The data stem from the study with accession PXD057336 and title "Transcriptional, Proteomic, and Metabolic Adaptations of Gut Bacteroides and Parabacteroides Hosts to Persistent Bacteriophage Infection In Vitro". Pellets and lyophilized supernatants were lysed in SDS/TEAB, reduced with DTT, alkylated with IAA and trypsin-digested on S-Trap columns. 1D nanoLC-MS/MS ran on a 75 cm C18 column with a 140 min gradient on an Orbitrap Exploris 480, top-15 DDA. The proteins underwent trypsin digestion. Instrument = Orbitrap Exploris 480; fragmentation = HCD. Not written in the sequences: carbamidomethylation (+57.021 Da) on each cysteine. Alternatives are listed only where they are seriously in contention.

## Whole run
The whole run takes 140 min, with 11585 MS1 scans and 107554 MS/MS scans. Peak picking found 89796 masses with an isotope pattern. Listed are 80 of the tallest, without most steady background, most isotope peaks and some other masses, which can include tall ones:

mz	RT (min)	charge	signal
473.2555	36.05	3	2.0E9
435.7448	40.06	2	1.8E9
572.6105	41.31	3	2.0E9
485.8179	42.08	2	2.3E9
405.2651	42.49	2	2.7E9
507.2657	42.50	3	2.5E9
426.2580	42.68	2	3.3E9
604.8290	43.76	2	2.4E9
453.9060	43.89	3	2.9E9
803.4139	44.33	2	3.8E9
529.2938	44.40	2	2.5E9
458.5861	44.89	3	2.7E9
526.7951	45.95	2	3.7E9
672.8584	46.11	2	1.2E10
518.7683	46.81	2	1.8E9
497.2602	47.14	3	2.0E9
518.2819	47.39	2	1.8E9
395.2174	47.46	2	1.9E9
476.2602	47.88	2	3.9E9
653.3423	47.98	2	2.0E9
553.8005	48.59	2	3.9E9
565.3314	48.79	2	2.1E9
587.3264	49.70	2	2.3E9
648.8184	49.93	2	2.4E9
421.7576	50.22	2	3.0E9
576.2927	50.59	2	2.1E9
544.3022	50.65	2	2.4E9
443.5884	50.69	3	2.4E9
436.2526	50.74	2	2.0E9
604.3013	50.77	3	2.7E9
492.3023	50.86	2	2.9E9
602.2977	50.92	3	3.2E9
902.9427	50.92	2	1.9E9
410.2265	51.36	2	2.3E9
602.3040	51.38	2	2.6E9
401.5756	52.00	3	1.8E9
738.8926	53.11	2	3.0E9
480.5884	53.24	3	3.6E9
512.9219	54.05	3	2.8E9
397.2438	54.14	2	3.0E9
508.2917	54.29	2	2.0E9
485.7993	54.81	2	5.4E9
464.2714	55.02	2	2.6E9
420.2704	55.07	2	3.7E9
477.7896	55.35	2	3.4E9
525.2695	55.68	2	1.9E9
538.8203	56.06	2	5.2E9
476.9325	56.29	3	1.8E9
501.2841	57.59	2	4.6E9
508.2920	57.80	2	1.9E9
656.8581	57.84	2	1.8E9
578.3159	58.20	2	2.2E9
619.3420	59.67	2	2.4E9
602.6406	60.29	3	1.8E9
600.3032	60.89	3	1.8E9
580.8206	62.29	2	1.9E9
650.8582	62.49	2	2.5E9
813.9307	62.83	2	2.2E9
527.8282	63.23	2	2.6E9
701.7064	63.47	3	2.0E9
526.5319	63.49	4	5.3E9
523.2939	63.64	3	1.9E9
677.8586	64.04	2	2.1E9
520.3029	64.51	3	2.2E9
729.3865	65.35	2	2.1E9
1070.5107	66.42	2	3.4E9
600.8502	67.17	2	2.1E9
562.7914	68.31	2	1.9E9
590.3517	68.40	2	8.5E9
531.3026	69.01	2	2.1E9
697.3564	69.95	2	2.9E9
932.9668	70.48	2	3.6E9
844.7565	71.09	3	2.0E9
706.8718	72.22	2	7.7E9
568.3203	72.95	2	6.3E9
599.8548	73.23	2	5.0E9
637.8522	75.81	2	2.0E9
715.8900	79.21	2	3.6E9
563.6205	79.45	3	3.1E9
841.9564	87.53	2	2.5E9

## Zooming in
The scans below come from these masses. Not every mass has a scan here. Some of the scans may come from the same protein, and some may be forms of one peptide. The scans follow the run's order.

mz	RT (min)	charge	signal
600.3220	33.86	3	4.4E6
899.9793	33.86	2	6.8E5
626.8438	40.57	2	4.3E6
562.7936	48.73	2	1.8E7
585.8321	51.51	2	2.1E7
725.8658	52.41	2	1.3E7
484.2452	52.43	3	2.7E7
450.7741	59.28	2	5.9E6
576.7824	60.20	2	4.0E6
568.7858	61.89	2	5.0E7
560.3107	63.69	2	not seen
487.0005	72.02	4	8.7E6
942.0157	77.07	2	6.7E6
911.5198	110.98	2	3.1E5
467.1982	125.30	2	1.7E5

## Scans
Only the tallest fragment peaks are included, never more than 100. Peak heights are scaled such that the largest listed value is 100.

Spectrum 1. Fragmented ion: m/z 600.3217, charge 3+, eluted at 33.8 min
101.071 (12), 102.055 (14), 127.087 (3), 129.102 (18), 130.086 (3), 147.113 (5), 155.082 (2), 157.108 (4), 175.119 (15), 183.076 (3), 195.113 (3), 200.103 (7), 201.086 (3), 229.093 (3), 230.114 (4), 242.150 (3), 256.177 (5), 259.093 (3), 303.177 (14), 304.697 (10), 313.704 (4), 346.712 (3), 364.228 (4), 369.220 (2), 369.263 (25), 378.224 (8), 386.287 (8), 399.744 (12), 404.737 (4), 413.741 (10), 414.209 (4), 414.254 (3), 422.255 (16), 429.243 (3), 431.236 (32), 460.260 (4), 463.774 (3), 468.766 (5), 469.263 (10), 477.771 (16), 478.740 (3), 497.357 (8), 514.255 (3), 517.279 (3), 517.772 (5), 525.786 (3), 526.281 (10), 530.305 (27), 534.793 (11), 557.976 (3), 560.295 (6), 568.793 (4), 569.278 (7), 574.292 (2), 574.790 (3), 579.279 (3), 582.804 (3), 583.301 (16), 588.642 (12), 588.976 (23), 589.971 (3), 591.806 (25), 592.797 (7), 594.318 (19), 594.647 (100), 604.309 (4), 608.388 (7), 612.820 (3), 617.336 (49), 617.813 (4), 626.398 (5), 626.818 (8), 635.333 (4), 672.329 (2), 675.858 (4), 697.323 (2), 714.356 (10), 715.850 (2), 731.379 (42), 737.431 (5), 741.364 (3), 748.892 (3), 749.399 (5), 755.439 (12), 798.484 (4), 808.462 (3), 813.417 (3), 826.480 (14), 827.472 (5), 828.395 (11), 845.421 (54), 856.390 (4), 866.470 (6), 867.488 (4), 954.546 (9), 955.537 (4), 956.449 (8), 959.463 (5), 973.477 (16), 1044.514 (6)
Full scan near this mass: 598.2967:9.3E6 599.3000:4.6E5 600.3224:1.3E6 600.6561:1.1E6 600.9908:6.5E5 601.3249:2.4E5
Best hit: RVLKEEAQNNSVQQR
Conf.: very strong, 99%
Fragment ions: imm(Q) at 101.07, imm(E) at 102.06, y1-H2O at 157.11, y1 at 175.12, int EA-H2O at 183.08, int AQ at 200.10, int EA at 201.09, int NN at 229.09, b2 at 256.18, int EE at 259.09, y2 at 303.18, b5-H2O++ at 304.70, b5++ at 313.70, b6-H2O++ at 369.22, b3 at 369.26, b6++ at 378.22, b7-H2O++ at 404.74, b7++ at 413.74, y3-NH3 at 414.21, y3 at 431.24, b8-H2O++ at 468.77, b8-NH3++ at 469.26, b8++ at 477.77, b4 at 497.36, y9-NH3++ at 514.26, b9-H2O++ at 525.79, b9-NH3++ at 526.28, y4 at 530.31, b9++ at 534.79, b10-H2O++ at 582.80, b10-NH3++ at 583.30, b10++ at 591.81, prec-H2O+++ at 594.32, prec-NH3+++ at 594.65, b5-H2O at 608.39, y5 at 617.34, b5 at 626.40, b11-NH3++ at 626.82, b11++ at 635.33, b12-H2O++ at 675.86, y6-NH3 at 714.36, y12++ at 715.85, y6 at 731.38, b6-H2O at 737.43, b13++ at 748.89, b6 at 755.44, a7 at 798.48, b7-H2O at 808.46, y14-NH3++ at 813.42, b7 at 826.48, y7-NH3 at 828.40, y7 at 845.42, b8 at 954.55, y8-NH3 at 956.45, y8 at 973.48, y9 at 1044.51

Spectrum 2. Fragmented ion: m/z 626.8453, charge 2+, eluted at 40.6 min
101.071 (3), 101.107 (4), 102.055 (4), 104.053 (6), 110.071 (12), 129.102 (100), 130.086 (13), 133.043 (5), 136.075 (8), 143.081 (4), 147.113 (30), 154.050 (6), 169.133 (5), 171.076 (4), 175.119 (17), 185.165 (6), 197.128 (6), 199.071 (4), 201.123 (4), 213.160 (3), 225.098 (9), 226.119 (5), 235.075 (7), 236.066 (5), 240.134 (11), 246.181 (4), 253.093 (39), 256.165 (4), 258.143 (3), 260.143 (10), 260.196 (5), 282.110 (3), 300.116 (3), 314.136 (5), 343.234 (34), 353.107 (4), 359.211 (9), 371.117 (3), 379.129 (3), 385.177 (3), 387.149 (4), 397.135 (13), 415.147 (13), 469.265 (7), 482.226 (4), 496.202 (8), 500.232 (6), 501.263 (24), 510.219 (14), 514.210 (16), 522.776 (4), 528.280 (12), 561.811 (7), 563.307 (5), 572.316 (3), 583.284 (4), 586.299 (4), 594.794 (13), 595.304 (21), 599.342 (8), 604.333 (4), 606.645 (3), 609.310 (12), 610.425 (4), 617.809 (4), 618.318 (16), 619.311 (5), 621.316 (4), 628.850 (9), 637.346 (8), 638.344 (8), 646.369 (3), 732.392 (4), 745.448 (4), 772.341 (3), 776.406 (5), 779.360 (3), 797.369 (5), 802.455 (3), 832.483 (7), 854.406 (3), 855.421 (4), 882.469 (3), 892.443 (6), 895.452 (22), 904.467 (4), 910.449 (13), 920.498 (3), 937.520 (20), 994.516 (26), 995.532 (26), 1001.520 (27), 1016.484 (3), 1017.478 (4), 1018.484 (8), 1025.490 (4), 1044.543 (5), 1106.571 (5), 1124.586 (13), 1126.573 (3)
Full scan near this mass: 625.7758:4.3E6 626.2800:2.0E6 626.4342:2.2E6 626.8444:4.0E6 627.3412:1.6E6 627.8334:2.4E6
Best hit: KEYSSTTIPVK
Conf.: very strong, 99%
Fragment ions: a1 at 101.11, imm(E) at 102.06, y1-H2O at 129.10, y1-NH3 at 130.09, imm(Y) at 136.08, y1 at 147.11, b2-H2O at 240.13, y2 at 246.18, b2 at 258.14, y3 at 343.23, prec-NH3++ at 618.32, y7 at 745.45, b7-H2O at 779.36, b7 at 797.37, y8 at 832.48, b8-H2O at 892.44, b8 at 910.45, y9 at 995.53, b10 at 1106.57, y10 at 1124.59
Likely interfering peptide: MKVYQTNEIK, 2+, precursor 627.33. Ions: b2 at 260.14, y2 at 260.20, b3 at 359.21, y5 at 604.33, y6 at 732.39, y7 at 895.45, y8 at 994.52

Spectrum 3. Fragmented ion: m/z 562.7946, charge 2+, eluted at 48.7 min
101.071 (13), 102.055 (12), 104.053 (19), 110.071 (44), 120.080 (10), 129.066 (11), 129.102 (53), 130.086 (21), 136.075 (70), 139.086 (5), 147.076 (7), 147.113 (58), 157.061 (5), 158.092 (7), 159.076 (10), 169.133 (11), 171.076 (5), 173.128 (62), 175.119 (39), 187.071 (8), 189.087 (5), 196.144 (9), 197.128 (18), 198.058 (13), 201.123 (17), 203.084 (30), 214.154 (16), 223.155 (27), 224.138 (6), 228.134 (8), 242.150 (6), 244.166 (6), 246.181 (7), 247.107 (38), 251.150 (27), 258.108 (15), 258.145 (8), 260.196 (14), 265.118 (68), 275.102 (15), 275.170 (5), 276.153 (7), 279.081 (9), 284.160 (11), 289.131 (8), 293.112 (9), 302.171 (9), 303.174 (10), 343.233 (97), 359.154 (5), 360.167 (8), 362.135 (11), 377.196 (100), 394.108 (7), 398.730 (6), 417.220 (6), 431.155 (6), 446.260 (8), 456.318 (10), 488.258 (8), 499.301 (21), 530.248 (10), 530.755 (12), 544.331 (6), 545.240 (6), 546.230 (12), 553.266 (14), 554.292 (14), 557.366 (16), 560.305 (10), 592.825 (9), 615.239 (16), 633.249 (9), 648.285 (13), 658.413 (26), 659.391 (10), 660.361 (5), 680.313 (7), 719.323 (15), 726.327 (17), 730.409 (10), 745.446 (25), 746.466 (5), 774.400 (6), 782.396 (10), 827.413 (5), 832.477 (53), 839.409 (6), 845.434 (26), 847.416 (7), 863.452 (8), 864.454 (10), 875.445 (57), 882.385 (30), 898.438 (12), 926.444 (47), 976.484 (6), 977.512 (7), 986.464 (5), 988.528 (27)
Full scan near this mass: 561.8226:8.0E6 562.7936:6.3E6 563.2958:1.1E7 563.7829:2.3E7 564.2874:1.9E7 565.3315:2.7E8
Against scan 2, this peptide measures about 128.10 Da lighter. The peaks in common include that scan's y1, y2, y3, y7 and y8.
Best hit: EYSSTTIPVK
Conf.: very strong, 99%
Fragment ions: a1 at 102.06, y1-H2O at 129.10, y1-NH3 at 130.09, imm(Y) at 136.08, y1 at 147.11, y2 at 246.18, a2 at 265.12, b2-H2O at 275.10, b2 at 293.11, y3 at 343.23, b3-H2O at 362.14, y4 at 456.32, y5 at 557.37, y6 at 658.41, y7 at 745.45, y8 at 832.48
Likely interfering peptide: M[+15.9949]MDAVNGLEK, 2+, precursor 562.26. Ions: y2 at 276.15, b2 at 279.08, b3 at 394.11, y4 at 446.26, y5 at 560.31, y7 at 730.41, y8 at 845.43

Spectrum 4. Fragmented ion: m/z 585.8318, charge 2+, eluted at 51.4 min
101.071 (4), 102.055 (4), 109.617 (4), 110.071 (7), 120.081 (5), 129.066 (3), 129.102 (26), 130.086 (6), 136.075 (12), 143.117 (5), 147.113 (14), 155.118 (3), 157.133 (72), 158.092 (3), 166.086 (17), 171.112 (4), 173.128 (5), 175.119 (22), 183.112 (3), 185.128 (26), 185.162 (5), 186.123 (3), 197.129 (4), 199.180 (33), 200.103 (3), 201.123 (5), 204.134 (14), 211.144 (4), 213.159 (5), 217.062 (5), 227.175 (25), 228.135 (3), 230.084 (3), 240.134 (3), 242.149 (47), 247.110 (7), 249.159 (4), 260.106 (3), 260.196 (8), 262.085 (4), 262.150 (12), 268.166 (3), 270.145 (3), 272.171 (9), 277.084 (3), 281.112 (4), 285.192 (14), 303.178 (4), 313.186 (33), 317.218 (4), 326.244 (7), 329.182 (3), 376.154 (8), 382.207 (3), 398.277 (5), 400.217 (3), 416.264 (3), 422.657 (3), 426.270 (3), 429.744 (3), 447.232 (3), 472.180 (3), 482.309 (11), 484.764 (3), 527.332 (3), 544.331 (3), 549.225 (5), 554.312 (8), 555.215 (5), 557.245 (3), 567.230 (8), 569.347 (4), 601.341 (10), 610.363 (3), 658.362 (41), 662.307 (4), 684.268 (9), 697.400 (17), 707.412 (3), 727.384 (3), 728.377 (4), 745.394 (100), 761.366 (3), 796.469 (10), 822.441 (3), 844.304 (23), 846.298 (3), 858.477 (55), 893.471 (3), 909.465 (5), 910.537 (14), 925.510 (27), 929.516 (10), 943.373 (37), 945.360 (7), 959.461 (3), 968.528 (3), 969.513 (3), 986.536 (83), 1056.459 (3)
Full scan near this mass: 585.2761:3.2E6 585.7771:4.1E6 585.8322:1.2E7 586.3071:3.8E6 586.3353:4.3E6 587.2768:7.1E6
Best hit: AIGALSGGQLQR
Conf.: very strong, 99%
Fragment ions: imm(Q) at 101.07, int GA at 129.07, int IG-CO at 143.12, a2 at 157.13, y1-NH3 at 158.09, int IG at 171.11, int LS-CO at 173.13, y1 at 175.12, int LS-H2O at 183.11, b2 at 185.13, int LS at 201.12, b3 at 242.15, a4 at 285.19, y2 at 303.18, b4 at 313.19, int GALS at 329.18, a5 at 398.28, y3 at 416.26, b5 at 426.27, y8++ at 429.74, y10-H2O++ at 484.76, y5 at 601.34, y6 at 658.36, y7-H2O at 727.38, y7 at 745.39, y8 at 858.48, y9 at 929.52, y10-H2O at 968.53, y10-NH3 at 969.51, y10 at 986.54
Likely interfering peptide: VM[+15.9949]EVSQPPIR, 2+, precursor 586.31. Ions: b2 at 247.11, b3 at 376.15, y4 at 482.31, y5 at 610.36, y6 at 697.40, y7 at 796.47, y8 at 925.51

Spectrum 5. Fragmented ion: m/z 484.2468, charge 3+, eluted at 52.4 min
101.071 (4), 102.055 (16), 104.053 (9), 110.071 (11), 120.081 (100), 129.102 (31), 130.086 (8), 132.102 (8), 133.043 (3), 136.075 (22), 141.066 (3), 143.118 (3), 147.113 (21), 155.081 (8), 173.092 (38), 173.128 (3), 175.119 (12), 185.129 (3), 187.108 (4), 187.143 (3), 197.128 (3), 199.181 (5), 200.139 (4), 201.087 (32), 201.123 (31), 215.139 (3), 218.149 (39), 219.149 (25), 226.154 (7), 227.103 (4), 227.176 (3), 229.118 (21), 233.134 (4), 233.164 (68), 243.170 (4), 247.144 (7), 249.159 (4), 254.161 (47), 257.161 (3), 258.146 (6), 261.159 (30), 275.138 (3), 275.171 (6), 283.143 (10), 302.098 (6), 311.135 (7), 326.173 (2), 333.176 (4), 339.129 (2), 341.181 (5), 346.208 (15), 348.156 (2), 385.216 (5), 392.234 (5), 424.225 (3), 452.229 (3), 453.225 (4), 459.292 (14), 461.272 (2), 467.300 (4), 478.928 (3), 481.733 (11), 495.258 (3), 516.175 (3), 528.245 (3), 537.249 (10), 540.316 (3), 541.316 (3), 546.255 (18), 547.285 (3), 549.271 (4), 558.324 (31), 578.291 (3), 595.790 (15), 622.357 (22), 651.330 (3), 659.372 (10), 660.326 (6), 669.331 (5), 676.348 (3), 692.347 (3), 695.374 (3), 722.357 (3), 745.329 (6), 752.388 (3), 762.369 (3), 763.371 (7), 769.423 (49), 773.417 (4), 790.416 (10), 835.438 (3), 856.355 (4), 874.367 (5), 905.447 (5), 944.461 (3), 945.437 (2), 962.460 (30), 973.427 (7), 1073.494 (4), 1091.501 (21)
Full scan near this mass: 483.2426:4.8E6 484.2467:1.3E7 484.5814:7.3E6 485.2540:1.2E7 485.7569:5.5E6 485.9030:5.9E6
Best hit: LFVEGDMTPKDAK
Conf.: very strong, 99%
Fragment ions: imm(E) at 102.06, imm(M) at 104.05, imm(F) at 120.08, y1-H2O at 129.10, y1-NH3 at 130.09, y1 at 147.11, y2-H2O at 200.14, y2-NH3 at 201.12, y2 at 218.15, int FV-CO at 219.15, int PK at 226.15, int VE at 229.12, a2 at 233.16, int FV at 247.14, b2 at 261.16, int EGD at 302.10, y3 at 333.18, int PKD at 341.18, y8++ at 453.23, y4 at 461.27, y9++ at 481.73, y10-H2O++ at 537.25, y5-H2O at 540.32, y10++ at 546.26, y5 at 558.32, y11++ at 595.79, y6 at 659.37, y12++ at 669.33, y7 at 790.42, y8 at 905.45, y9-NH3 at 945.44, y9 at 962.46, y10-H2O at 1073.49, y10 at 1091.50

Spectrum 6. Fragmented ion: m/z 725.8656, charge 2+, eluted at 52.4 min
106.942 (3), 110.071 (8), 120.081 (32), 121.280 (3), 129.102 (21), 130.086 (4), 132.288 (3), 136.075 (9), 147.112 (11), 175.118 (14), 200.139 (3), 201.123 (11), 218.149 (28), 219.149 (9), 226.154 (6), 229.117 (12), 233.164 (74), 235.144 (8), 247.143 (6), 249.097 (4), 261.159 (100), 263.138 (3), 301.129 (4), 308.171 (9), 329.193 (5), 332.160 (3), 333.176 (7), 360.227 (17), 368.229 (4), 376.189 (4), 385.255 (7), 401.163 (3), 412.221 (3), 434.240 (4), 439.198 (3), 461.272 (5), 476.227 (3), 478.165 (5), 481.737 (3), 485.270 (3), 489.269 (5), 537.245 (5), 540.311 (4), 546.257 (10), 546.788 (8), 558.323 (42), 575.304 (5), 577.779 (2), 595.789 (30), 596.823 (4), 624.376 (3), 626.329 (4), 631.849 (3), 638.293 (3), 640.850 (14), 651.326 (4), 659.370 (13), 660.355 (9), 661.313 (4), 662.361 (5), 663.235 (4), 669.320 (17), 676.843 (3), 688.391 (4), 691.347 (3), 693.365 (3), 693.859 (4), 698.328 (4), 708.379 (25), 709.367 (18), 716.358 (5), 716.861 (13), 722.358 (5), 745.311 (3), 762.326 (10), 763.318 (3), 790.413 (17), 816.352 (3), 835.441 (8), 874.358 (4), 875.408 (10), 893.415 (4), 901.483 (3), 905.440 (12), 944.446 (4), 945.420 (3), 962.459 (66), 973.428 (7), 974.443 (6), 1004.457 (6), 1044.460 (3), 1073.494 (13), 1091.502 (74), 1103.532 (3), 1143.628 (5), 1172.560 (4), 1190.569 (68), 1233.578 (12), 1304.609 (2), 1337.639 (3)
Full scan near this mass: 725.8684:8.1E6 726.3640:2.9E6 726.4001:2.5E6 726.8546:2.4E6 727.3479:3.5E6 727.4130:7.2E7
The same neutral mass as scan 5, in a different charge state and at about the same time. The peaks in common include that scan's y7, y8, y9, y9++, y10, y10++, y11++ and y12++.
Best hit: LFVEGDMTPKDAK
Conf.: very strong, 99%
Fragment ions: imm(F) at 120.08, y1-H2O at 129.10, y1-NH3 at 130.09, y1 at 147.11, y2-H2O at 200.14, y2-NH3 at 201.12, y2 at 218.15, int FV-CO at 219.15, int PK at 226.15, int VE at 229.12, a2 at 233.16, int FV at 247.14, b2 at 261.16, y3 at 333.18, b3 at 360.23, int FVE at 376.19, int VEGD at 401.16, int PKDA at 412.22, y4 at 461.27, y9++ at 481.74, b4 at 489.27, y10-H2O++ at 537.25, y5-H2O at 540.31, y10++ at 546.26, y5 at 558.32, y11++ at 595.79, y6 at 659.37, b6 at 661.31, y12++ at 669.32, prec-H2O++ at 716.86, y7 at 790.41, y8 at 905.44, y9-H2O at 944.45, y9 at 962.46, y10-H2O at 1073.49, y10 at 1091.50, y11-H2O at 1172.56, y11 at 1190.57, b11 at 1233.58, b12 at 1304.61, y12 at 1337.64
Likely interfering peptide: AVHGTNAALKEVGAL, 2+, precursor 725.90. Ions: b3 at 308.17, b8 at 722.36, b9 at 835.44, y12 at 1143.63

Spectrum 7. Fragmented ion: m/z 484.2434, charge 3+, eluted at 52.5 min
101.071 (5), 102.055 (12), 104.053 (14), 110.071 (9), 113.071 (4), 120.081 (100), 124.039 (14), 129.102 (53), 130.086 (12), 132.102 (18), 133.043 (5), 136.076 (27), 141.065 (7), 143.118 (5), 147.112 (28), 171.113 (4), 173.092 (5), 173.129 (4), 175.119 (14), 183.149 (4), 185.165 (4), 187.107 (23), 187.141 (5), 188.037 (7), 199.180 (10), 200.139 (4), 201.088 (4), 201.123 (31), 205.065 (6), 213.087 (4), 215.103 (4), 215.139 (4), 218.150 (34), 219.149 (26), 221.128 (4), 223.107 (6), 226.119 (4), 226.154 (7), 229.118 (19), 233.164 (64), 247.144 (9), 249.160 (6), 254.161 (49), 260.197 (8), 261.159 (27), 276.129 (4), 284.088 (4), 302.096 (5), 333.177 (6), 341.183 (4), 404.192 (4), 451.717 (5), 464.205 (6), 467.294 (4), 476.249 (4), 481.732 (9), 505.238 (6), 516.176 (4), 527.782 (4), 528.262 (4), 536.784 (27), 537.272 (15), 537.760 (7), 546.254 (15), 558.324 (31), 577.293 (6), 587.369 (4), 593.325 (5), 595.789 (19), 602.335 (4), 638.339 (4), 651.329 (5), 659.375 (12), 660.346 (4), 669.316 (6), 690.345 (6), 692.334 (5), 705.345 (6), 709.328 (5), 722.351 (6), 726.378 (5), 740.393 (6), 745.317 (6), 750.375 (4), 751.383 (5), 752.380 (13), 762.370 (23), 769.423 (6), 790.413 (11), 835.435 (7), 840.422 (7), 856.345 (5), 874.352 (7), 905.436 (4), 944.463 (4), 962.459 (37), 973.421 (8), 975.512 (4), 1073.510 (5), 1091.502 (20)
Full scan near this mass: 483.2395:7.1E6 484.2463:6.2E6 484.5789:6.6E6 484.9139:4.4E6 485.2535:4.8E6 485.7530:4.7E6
Same neutral mass as scan 6, at another charge and at about the same time. Shared peaks include scan 6's y7, y8, y9, y9++, y10, y10++, y11++ and y12++.
Best hit: LFVEGDMTPKDAK
Conf.: very strong, 99%
Fragment ions: imm(E) at 102.06, imm(M) at 104.05, imm(F) at 120.08, y1-H2O at 129.10, y1-NH3 at 130.09, y1 at 147.11, y2-H2O at 200.14, y2-NH3 at 201.12, y2 at 218.15, int FV-CO at 219.15, int PK at 226.15, int VE at 229.12, a2 at 233.16, int FV at 247.14, b2 at 261.16, int EGD-H2O at 284.09, int EGD at 302.10, y3 at 333.18, int PKD at 341.18, y9++ at 481.73, y10++ at 546.25, y5 at 558.32, y11++ at 595.79, y6 at 659.38, y12++ at 669.32, y7 at 790.41, y8 at 905.44, y9 at 962.46, y10 at 1091.50

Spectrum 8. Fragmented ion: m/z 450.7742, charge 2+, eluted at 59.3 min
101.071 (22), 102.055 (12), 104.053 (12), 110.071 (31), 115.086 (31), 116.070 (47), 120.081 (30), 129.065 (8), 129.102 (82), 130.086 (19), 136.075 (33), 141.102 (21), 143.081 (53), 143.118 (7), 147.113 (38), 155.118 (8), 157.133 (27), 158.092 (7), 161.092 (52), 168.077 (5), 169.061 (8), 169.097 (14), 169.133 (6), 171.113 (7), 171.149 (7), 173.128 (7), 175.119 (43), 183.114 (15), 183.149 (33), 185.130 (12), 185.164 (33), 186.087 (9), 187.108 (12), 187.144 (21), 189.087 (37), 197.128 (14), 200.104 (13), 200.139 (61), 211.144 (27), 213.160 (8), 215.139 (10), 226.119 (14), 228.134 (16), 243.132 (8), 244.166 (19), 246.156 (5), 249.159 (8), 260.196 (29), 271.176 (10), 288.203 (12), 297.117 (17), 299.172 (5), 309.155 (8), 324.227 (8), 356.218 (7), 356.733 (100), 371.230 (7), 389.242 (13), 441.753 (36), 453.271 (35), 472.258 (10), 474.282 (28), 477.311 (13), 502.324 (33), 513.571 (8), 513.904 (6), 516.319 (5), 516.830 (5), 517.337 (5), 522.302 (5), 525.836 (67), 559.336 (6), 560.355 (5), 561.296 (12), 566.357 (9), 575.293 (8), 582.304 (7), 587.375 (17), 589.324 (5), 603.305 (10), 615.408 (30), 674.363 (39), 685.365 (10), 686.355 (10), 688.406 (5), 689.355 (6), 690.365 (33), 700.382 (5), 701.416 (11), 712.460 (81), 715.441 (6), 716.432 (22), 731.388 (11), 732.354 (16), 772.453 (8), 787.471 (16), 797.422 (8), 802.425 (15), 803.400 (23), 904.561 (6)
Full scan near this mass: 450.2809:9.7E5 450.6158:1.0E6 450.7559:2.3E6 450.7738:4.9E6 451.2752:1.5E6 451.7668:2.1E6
Best hit: STPLIEIK
Conf.: very strong, 99%
Fragment ions: imm(E) at 102.06, y1-H2O at 129.10, y1-NH3 at 130.09, y1 at 147.11, a2 at 161.09, b2 at 189.09, y2 at 260.20, int PLI at 324.23, int LIE at 356.22, y6++ at 356.73, y3-H2O at 371.23, y3 at 389.24, int PLIE at 453.27, y4 at 502.32, int PLIEI at 566.36, y5 at 615.41, y6 at 712.46

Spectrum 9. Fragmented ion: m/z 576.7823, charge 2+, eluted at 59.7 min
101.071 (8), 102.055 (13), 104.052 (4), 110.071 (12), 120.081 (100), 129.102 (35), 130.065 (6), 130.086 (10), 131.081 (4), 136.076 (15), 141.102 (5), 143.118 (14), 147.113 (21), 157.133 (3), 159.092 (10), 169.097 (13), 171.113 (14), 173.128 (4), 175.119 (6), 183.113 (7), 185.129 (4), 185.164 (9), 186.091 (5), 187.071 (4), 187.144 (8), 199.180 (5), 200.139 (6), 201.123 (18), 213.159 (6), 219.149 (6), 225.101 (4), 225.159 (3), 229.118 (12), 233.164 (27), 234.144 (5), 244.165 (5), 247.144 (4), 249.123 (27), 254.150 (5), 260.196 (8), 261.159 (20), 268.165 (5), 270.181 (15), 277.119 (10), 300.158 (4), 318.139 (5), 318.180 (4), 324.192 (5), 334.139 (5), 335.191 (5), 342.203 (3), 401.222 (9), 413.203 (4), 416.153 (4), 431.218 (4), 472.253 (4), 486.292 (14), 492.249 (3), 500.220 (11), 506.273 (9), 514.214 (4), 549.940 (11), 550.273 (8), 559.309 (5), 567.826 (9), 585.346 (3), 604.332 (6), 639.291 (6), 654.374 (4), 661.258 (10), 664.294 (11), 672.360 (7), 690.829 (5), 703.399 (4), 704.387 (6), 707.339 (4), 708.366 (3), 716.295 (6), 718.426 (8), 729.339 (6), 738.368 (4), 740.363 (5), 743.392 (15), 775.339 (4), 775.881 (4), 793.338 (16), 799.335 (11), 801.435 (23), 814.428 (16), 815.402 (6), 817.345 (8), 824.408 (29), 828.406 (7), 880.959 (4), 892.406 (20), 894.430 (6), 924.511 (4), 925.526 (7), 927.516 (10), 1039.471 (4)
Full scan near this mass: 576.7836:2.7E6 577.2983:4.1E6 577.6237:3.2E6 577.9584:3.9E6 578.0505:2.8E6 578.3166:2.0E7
Compared with scan 7, this peptide measures about 298.16 Da lighter. The peaks in common include that scan's b2 and y1. Shifted by that mass: scan 7's y7 to 492.25 (y4 here), y9 to 664.29 (y6 here), y10 to 793.34 (y7 here).
Best hit: LFVEGDM[+15.9949]TPK
Conf.: very strong, 99%
Fragment ions: imm(E) at 102.06, imm(M) at 104.05, imm(F) at 120.08, y1-H2O at 129.10, y1-NH3 at 130.09, y1 at 147.11, a2 at 233.16, y2 at 244.17, b2 at 261.16, y4 at 492.25, y6 at 664.29, y7-CH4SO at 729.34, y7 at 793.34, y8-CH4SO at 828.41, y8 at 892.41, y9 at 1039.47

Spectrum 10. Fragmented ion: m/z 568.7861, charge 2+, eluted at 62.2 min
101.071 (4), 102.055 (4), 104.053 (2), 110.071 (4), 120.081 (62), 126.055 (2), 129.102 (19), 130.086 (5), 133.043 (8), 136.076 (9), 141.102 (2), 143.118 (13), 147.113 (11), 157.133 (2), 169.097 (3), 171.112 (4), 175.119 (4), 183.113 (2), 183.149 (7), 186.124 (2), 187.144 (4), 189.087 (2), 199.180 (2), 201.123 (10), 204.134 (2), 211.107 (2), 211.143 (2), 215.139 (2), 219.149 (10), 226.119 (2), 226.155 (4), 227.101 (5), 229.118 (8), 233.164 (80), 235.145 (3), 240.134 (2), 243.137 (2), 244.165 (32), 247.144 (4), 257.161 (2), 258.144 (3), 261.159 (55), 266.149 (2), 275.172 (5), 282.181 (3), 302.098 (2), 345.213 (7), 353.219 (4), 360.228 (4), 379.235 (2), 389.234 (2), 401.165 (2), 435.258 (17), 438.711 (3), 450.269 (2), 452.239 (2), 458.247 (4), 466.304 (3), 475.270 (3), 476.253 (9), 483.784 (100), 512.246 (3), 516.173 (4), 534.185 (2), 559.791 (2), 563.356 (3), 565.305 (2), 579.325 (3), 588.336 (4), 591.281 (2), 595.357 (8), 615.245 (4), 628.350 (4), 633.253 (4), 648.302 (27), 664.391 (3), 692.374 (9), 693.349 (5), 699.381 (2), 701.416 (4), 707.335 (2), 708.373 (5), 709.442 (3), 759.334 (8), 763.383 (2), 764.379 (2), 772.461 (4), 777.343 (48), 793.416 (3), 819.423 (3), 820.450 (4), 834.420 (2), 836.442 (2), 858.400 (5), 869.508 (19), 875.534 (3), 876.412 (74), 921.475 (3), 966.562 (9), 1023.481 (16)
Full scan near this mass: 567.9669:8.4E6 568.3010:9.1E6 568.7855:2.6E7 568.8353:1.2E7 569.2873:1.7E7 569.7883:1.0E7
Compared with scan 9, this peptide measures about 15.99 Da lighter. Recurring here: scan 9's b2, y1 and y2. Shifted by that mass: that scan's y4 to 476.25, y6 to 648.30, y7 to 777.34, y8 to 876.41, y9 to 1023.48.
Best hit: LFVEGDMTPK
Conf.: very strong, 99%
Fragment ions: imm(E) at 102.06, imm(M) at 104.05, imm(F) at 120.08, y1-H2O at 129.10, y1-NH3 at 130.09, y1 at 147.11, int VE-CO at 201.12, int VE-H2O at 211.11, int FV-CO at 219.15, y2-H2O at 226.16, int VE at 229.12, a2 at 233.16, y2 at 244.17, int FV at 247.14, b2 at 261.16, int EGD at 302.10, y3 at 345.21, b3 at 360.23, int VEGD at 401.17, y8++ at 438.71, y4-H2O at 458.25, y4 at 476.25, y9++ at 512.25, y5 at 591.28, y6 at 648.30, y7-H2O at 759.33, y7 at 777.34, y8-H2O at 858.40, y8 at 876.41, y9 at 1023.48
Likely interfering peptide: GIPPAIAIEQK, 2+, precursor 568.84. Ions: b2 at 171.11, y2 at 275.17, y5 at 588.34, y6 at 701.42, y7 at 772.46, y8 at 869.51, y9 at 966.56

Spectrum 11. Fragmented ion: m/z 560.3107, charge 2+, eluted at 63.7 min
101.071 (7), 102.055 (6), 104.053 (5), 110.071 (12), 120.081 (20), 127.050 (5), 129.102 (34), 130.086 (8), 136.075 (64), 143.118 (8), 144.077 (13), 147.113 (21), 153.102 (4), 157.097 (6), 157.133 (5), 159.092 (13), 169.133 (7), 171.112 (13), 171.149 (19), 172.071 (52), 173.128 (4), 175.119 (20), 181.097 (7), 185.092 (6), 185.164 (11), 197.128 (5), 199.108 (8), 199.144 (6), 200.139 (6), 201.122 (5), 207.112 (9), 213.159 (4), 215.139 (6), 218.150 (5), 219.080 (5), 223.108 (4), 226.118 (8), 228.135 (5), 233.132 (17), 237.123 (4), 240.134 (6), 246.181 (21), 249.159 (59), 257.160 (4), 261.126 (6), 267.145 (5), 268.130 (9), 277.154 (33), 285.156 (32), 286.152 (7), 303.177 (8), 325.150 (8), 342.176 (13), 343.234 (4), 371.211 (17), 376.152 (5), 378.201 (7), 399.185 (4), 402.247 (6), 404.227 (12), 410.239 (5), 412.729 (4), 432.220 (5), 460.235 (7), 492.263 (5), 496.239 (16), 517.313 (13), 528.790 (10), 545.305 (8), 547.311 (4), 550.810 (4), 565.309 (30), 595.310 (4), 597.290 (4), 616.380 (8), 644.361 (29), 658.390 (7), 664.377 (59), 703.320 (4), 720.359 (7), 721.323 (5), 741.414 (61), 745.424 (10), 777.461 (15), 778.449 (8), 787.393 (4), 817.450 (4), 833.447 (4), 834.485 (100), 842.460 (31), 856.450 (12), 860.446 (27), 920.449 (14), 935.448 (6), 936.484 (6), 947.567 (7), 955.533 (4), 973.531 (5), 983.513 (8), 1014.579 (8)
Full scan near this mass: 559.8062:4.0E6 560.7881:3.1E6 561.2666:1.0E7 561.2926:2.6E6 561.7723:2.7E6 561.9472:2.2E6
Best hit: unknown
Some peaks fit a peptide that may have been co-isolated: M[+15.9949]LDEVLAASR, 2+, precursor 560.79. Ions: y1 at 175.12, b2 at 261.13, b3 at 376.15, y4 at 404.23, y5 at 517.31, y6 at 616.38, y7 at 745.42, y8 at 860.45, y9 at 973.53

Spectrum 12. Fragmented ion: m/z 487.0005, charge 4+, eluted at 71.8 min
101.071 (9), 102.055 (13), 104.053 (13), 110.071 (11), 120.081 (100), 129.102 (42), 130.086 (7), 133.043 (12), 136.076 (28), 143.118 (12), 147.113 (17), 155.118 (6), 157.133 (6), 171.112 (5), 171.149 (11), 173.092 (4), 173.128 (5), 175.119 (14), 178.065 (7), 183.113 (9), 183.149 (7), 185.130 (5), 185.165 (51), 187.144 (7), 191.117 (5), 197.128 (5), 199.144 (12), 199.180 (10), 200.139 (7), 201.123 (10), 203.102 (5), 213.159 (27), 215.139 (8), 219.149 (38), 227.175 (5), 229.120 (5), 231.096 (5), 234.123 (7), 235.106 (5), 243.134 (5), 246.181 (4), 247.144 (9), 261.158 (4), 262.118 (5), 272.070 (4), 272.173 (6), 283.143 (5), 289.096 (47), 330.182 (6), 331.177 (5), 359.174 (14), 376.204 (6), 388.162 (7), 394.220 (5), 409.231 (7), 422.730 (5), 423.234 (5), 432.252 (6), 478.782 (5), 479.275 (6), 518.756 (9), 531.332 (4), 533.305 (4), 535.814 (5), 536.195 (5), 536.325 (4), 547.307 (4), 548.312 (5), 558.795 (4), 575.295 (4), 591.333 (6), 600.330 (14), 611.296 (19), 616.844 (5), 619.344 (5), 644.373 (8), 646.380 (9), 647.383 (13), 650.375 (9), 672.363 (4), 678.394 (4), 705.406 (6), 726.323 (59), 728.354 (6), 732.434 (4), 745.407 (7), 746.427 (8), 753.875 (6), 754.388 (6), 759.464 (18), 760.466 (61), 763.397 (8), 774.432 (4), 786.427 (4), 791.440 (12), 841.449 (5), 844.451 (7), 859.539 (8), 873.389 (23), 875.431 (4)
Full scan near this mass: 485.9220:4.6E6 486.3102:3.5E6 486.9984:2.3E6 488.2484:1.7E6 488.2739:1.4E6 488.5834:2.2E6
Best hit: NFNCPIELLGHGALPHR
Conf.: very strong, 99%
Fragment ions: imm(E) at 102.06, imm(H) at 110.07, imm(F) at 120.08, imm(C(cam)) at 133.04, y1 at 175.12, a2 at 234.12, b2 at 262.12, y7++ at 394.22, y3 at 409.23, y8++ at 422.73, y9++ at 479.28, y10++ at 535.81, b4 at 536.20, y11-H2O++ at 591.33, y11++ at 600.33, y6 at 650.38, y13++ at 705.41, y8 at 844.45
Likely interfering peptide: VFDGMTFR, 2+, precursor 486.73. Ions: b2 at 247.14, y3 at 423.23, y5 at 611.30, y6 at 726.32, y7 at 873.39

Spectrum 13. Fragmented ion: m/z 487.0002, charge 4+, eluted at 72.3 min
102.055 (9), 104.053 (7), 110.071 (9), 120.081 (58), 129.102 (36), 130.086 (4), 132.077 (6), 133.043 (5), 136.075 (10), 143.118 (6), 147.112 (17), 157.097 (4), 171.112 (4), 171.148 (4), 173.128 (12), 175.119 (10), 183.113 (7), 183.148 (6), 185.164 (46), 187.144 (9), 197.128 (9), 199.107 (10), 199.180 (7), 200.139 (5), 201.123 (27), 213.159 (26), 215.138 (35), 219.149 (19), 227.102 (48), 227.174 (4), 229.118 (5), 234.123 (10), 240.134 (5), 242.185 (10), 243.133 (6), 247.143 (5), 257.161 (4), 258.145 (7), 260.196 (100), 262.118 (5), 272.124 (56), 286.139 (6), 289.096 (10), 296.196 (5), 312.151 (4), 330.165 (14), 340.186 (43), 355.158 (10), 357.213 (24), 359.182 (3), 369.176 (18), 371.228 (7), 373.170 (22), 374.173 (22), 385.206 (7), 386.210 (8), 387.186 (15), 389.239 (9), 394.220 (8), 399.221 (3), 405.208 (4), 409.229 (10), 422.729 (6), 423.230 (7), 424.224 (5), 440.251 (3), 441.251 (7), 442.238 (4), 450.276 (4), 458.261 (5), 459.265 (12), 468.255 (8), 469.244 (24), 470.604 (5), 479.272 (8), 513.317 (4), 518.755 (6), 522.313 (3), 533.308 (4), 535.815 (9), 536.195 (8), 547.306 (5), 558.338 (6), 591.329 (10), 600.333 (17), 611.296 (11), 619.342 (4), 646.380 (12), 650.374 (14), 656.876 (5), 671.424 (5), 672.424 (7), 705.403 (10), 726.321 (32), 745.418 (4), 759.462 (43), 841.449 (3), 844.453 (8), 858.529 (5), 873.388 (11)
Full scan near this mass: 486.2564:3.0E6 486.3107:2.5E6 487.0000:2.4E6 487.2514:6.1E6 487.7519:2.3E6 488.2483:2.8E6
The same precursor as scan 12 and at about the same time. Shared peaks include that scan's y6, y7++, y8, y8++, y9++, y10++, y11++ and y13++.
Best hit: NFNCPIELLGHGALPHR
Conf.: very strong, 99%
Fragment ions: imm(E) at 102.06, imm(H) at 110.07, imm(F) at 120.08, imm(C(cam)) at 133.04, y1 at 175.12, a2 at 234.12, b2 at 262.12, y7++ at 394.22, y3 at 409.23, y8++ at 422.73, y13+++ at 470.60, y9++ at 479.27, y4 at 522.31, y10++ at 535.82, b4 at 536.20, y11-H2O++ at 591.33, y11++ at 600.33, y6 at 650.37, y12++ at 656.88, y13++ at 705.40, y8 at 844.45

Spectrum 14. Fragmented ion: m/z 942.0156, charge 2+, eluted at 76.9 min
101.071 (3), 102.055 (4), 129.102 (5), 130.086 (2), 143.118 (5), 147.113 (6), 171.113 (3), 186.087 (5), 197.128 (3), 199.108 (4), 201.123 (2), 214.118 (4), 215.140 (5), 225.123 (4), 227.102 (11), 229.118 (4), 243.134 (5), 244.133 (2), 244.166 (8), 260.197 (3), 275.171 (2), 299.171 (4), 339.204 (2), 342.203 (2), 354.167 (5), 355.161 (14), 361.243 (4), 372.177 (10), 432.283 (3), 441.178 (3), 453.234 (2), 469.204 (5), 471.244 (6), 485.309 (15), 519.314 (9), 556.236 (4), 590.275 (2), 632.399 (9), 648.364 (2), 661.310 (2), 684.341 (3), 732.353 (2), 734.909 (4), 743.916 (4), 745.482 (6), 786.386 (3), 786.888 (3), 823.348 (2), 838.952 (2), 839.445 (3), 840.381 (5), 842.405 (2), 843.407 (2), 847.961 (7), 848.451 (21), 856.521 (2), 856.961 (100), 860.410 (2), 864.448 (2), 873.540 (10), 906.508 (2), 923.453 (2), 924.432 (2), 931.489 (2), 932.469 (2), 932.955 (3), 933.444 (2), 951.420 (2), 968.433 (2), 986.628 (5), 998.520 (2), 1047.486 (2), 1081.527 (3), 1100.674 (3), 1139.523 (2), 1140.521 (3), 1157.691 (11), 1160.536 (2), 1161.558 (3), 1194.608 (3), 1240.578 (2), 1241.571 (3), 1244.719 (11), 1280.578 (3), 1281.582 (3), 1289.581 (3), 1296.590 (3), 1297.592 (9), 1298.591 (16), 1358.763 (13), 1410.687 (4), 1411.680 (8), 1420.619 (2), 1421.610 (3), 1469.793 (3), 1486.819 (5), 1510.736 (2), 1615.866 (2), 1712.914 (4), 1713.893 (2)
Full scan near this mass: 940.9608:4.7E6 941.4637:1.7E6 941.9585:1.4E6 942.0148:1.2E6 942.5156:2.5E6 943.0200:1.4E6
Best hit: AVPEQNSGNIQILSATLK
Conf.: very strong, 99%
Fragment ions: imm(Q) at 101.07, imm(E) at 102.06, y1-H2O at 129.10, y1-NH3 at 130.09, a2 at 143.12, y1 at 147.11, b2 at 171.11, int VP at 197.13, int PE-CO at 199.11, int LS at 201.12, int TL at 215.14, int PE at 227.10, y2 at 260.20, int PEQ at 355.16, y3 at 361.24, y4 at 432.28, int PEQN at 469.20, y5 at 519.31, int PEQNS at 556.24, y6 at 632.40, y14-H2O++ at 734.91, y14++ at 743.92, y7 at 745.48, y16-H2O++ at 847.96, y16-NH3++ at 848.45, y8-NH3 at 856.52, y16++ at 856.96, y8 at 873.54, y9 at 986.63, y10 at 1100.67, y11 at 1157.69, y12 at 1244.72, y13 at 1358.76, y14-NH3 at 1469.79, y14 at 1486.82, y15 at 1615.87, y16 at 1712.91
Likely interfering peptide: EIEVLGTCDNTYPLQK, 2+, precursor 940.46. Ions: b2 at 243.13, y2 at 275.17, b3 at 372.18, b4 at 471.24, y4 at 485.31, y11 at 1296.59

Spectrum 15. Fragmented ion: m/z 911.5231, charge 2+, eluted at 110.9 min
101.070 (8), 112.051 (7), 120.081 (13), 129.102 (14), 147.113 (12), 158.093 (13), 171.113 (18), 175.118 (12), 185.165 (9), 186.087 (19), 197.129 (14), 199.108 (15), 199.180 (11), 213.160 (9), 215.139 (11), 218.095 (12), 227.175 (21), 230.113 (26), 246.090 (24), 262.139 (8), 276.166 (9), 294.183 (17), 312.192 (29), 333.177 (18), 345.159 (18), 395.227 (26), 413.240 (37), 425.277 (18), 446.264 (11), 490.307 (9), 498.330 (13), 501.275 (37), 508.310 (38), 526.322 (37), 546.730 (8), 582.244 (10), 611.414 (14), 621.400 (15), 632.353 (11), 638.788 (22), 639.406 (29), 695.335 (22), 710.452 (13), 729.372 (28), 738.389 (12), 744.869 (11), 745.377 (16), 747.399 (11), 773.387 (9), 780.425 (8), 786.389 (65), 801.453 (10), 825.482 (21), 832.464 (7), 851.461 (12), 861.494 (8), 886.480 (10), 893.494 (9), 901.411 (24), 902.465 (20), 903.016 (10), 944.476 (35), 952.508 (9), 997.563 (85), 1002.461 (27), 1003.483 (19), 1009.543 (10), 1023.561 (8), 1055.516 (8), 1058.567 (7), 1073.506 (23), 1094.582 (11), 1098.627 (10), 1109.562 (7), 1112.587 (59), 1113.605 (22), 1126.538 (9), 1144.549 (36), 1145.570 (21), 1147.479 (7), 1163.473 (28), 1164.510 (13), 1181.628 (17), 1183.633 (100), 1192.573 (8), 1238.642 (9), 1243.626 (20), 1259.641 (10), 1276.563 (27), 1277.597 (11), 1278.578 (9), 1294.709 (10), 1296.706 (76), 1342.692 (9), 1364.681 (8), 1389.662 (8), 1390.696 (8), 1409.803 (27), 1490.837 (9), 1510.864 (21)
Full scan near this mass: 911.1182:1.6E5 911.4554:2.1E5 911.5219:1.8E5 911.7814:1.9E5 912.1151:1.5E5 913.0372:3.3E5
Best hit: TPLTLIADPVNQLLADK
Conf.: very strong, 99%
Fragment ions: imm(Q) at 101.07, y1-H2O at 129.10, y1 at 147.11, a2 at 171.11, b2 at 199.11, y2 at 262.14, b3-H2O at 294.18, b3 at 312.19, y3 at 333.18, b4-H2O at 395.23, b4 at 413.24, int PLTL at 425.28, y4 at 446.26, a5 at 498.33, b5-H2O at 508.31, b5 at 526.32, a6 at 611.41, b6-H2O at 621.40, b6 at 639.41, b7 at 710.45, y7 at 801.45, b8 at 825.48, prec-NH3++ at 903.02, y9 at 997.56, y10-H2O at 1094.58, y10 at 1112.59, y11 at 1183.63, y12 at 1296.71, y13 at 1409.80, y14 at 1510.86
Likely interfering peptide: NMVTGAAQM[+15.9949]DGAIIVVAATDGPMPQTR, 3+, precursor 911.11. Ions: y1 at 175.12, b2 at 246.09, y2 at 276.17, b3 at 345.16, y4 at 501.28, y6 at 729.37, y7 at 786.39, y9 at 1002.46, y10 at 1073.51, y11 at 1144.55, b13 at 1276.56

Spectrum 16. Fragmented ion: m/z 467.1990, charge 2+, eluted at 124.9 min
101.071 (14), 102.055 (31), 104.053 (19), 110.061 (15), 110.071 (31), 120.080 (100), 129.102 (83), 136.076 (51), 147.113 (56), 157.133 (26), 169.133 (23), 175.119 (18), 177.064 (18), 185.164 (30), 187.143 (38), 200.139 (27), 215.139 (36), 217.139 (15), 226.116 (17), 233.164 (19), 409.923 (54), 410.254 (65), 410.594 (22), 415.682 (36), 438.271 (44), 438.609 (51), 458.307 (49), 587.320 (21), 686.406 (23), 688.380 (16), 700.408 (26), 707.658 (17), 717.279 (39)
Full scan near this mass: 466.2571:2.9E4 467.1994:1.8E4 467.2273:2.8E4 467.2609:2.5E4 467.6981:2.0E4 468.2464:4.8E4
Best hit: no peptide assigned

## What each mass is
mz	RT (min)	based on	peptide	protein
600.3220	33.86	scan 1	RVLKEEAQNNSVQQR	Porin (A0A6N2SUX1)
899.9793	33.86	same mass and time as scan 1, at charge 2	RVLKEEAQNNSVQQR	Porin (A0A6N2SUX1)
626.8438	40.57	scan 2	KEYSSTTIPVK	Porin (A0A6N2SUX1)
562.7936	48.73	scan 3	EYSSTTIPVK	Porin (A0A6N2SUX1)
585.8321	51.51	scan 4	AIGALSGGQLQR	znuC
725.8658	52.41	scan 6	LFVEGDMTPKDAK	DUF1573 domain-containing protein (A0A415NEJ2)
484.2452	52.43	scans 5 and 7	LFVEGDMTPKDAK	DUF1573 domain-containing protein (A0A415NEJ2)
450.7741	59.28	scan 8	STPLIEIK	znuC
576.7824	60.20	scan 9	LFVEGDM[+15.9949]TPK	DUF1573 domain-containing protein (A0A415NEJ2)
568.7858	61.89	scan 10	LFVEGDMTPK	DUF1573 domain-containing protein (A0A415NEJ2)
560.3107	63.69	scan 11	unlabelled	-
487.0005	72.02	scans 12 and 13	NFNCPIELLGHGALPHR	znuC
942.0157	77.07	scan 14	AVPEQNSGNIQILSATLK	Porin (A0A6N2SUX1)
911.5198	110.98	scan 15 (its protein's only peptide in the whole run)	TPLTLIADPVNQLLADK	histidine kinase (A0A6N2VQU1) (rests on one peptide)
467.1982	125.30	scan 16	unlabelled	-

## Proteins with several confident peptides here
- Scans 1, 2, 3 and 14: 4 peptides of Porin (BILFYP9_01205, A0A6N2SUX1, Bacteroides intestinalis). These scans cover residues 248-258, 284-298 and 574-591 of its 733 residues.
- Scans 4, 8, 12 and 13: 3 peptides of High-affinity zinc uptake system ATP-binding protein ZnuC (znuC, A0A6N2WQH3, Bacteroides intestinalis). These scans cover residues 2-9, 154-165 and 249-265 of its 283 residues.
- Scans 5, 6, 7, 9 and 10: 2 peptides of DUF1573 domain-containing protein (DWZ95_03600, A0A415NEJ2, Bacteroides intestinalis). These scans cover residues 119-131 of its 131 residues.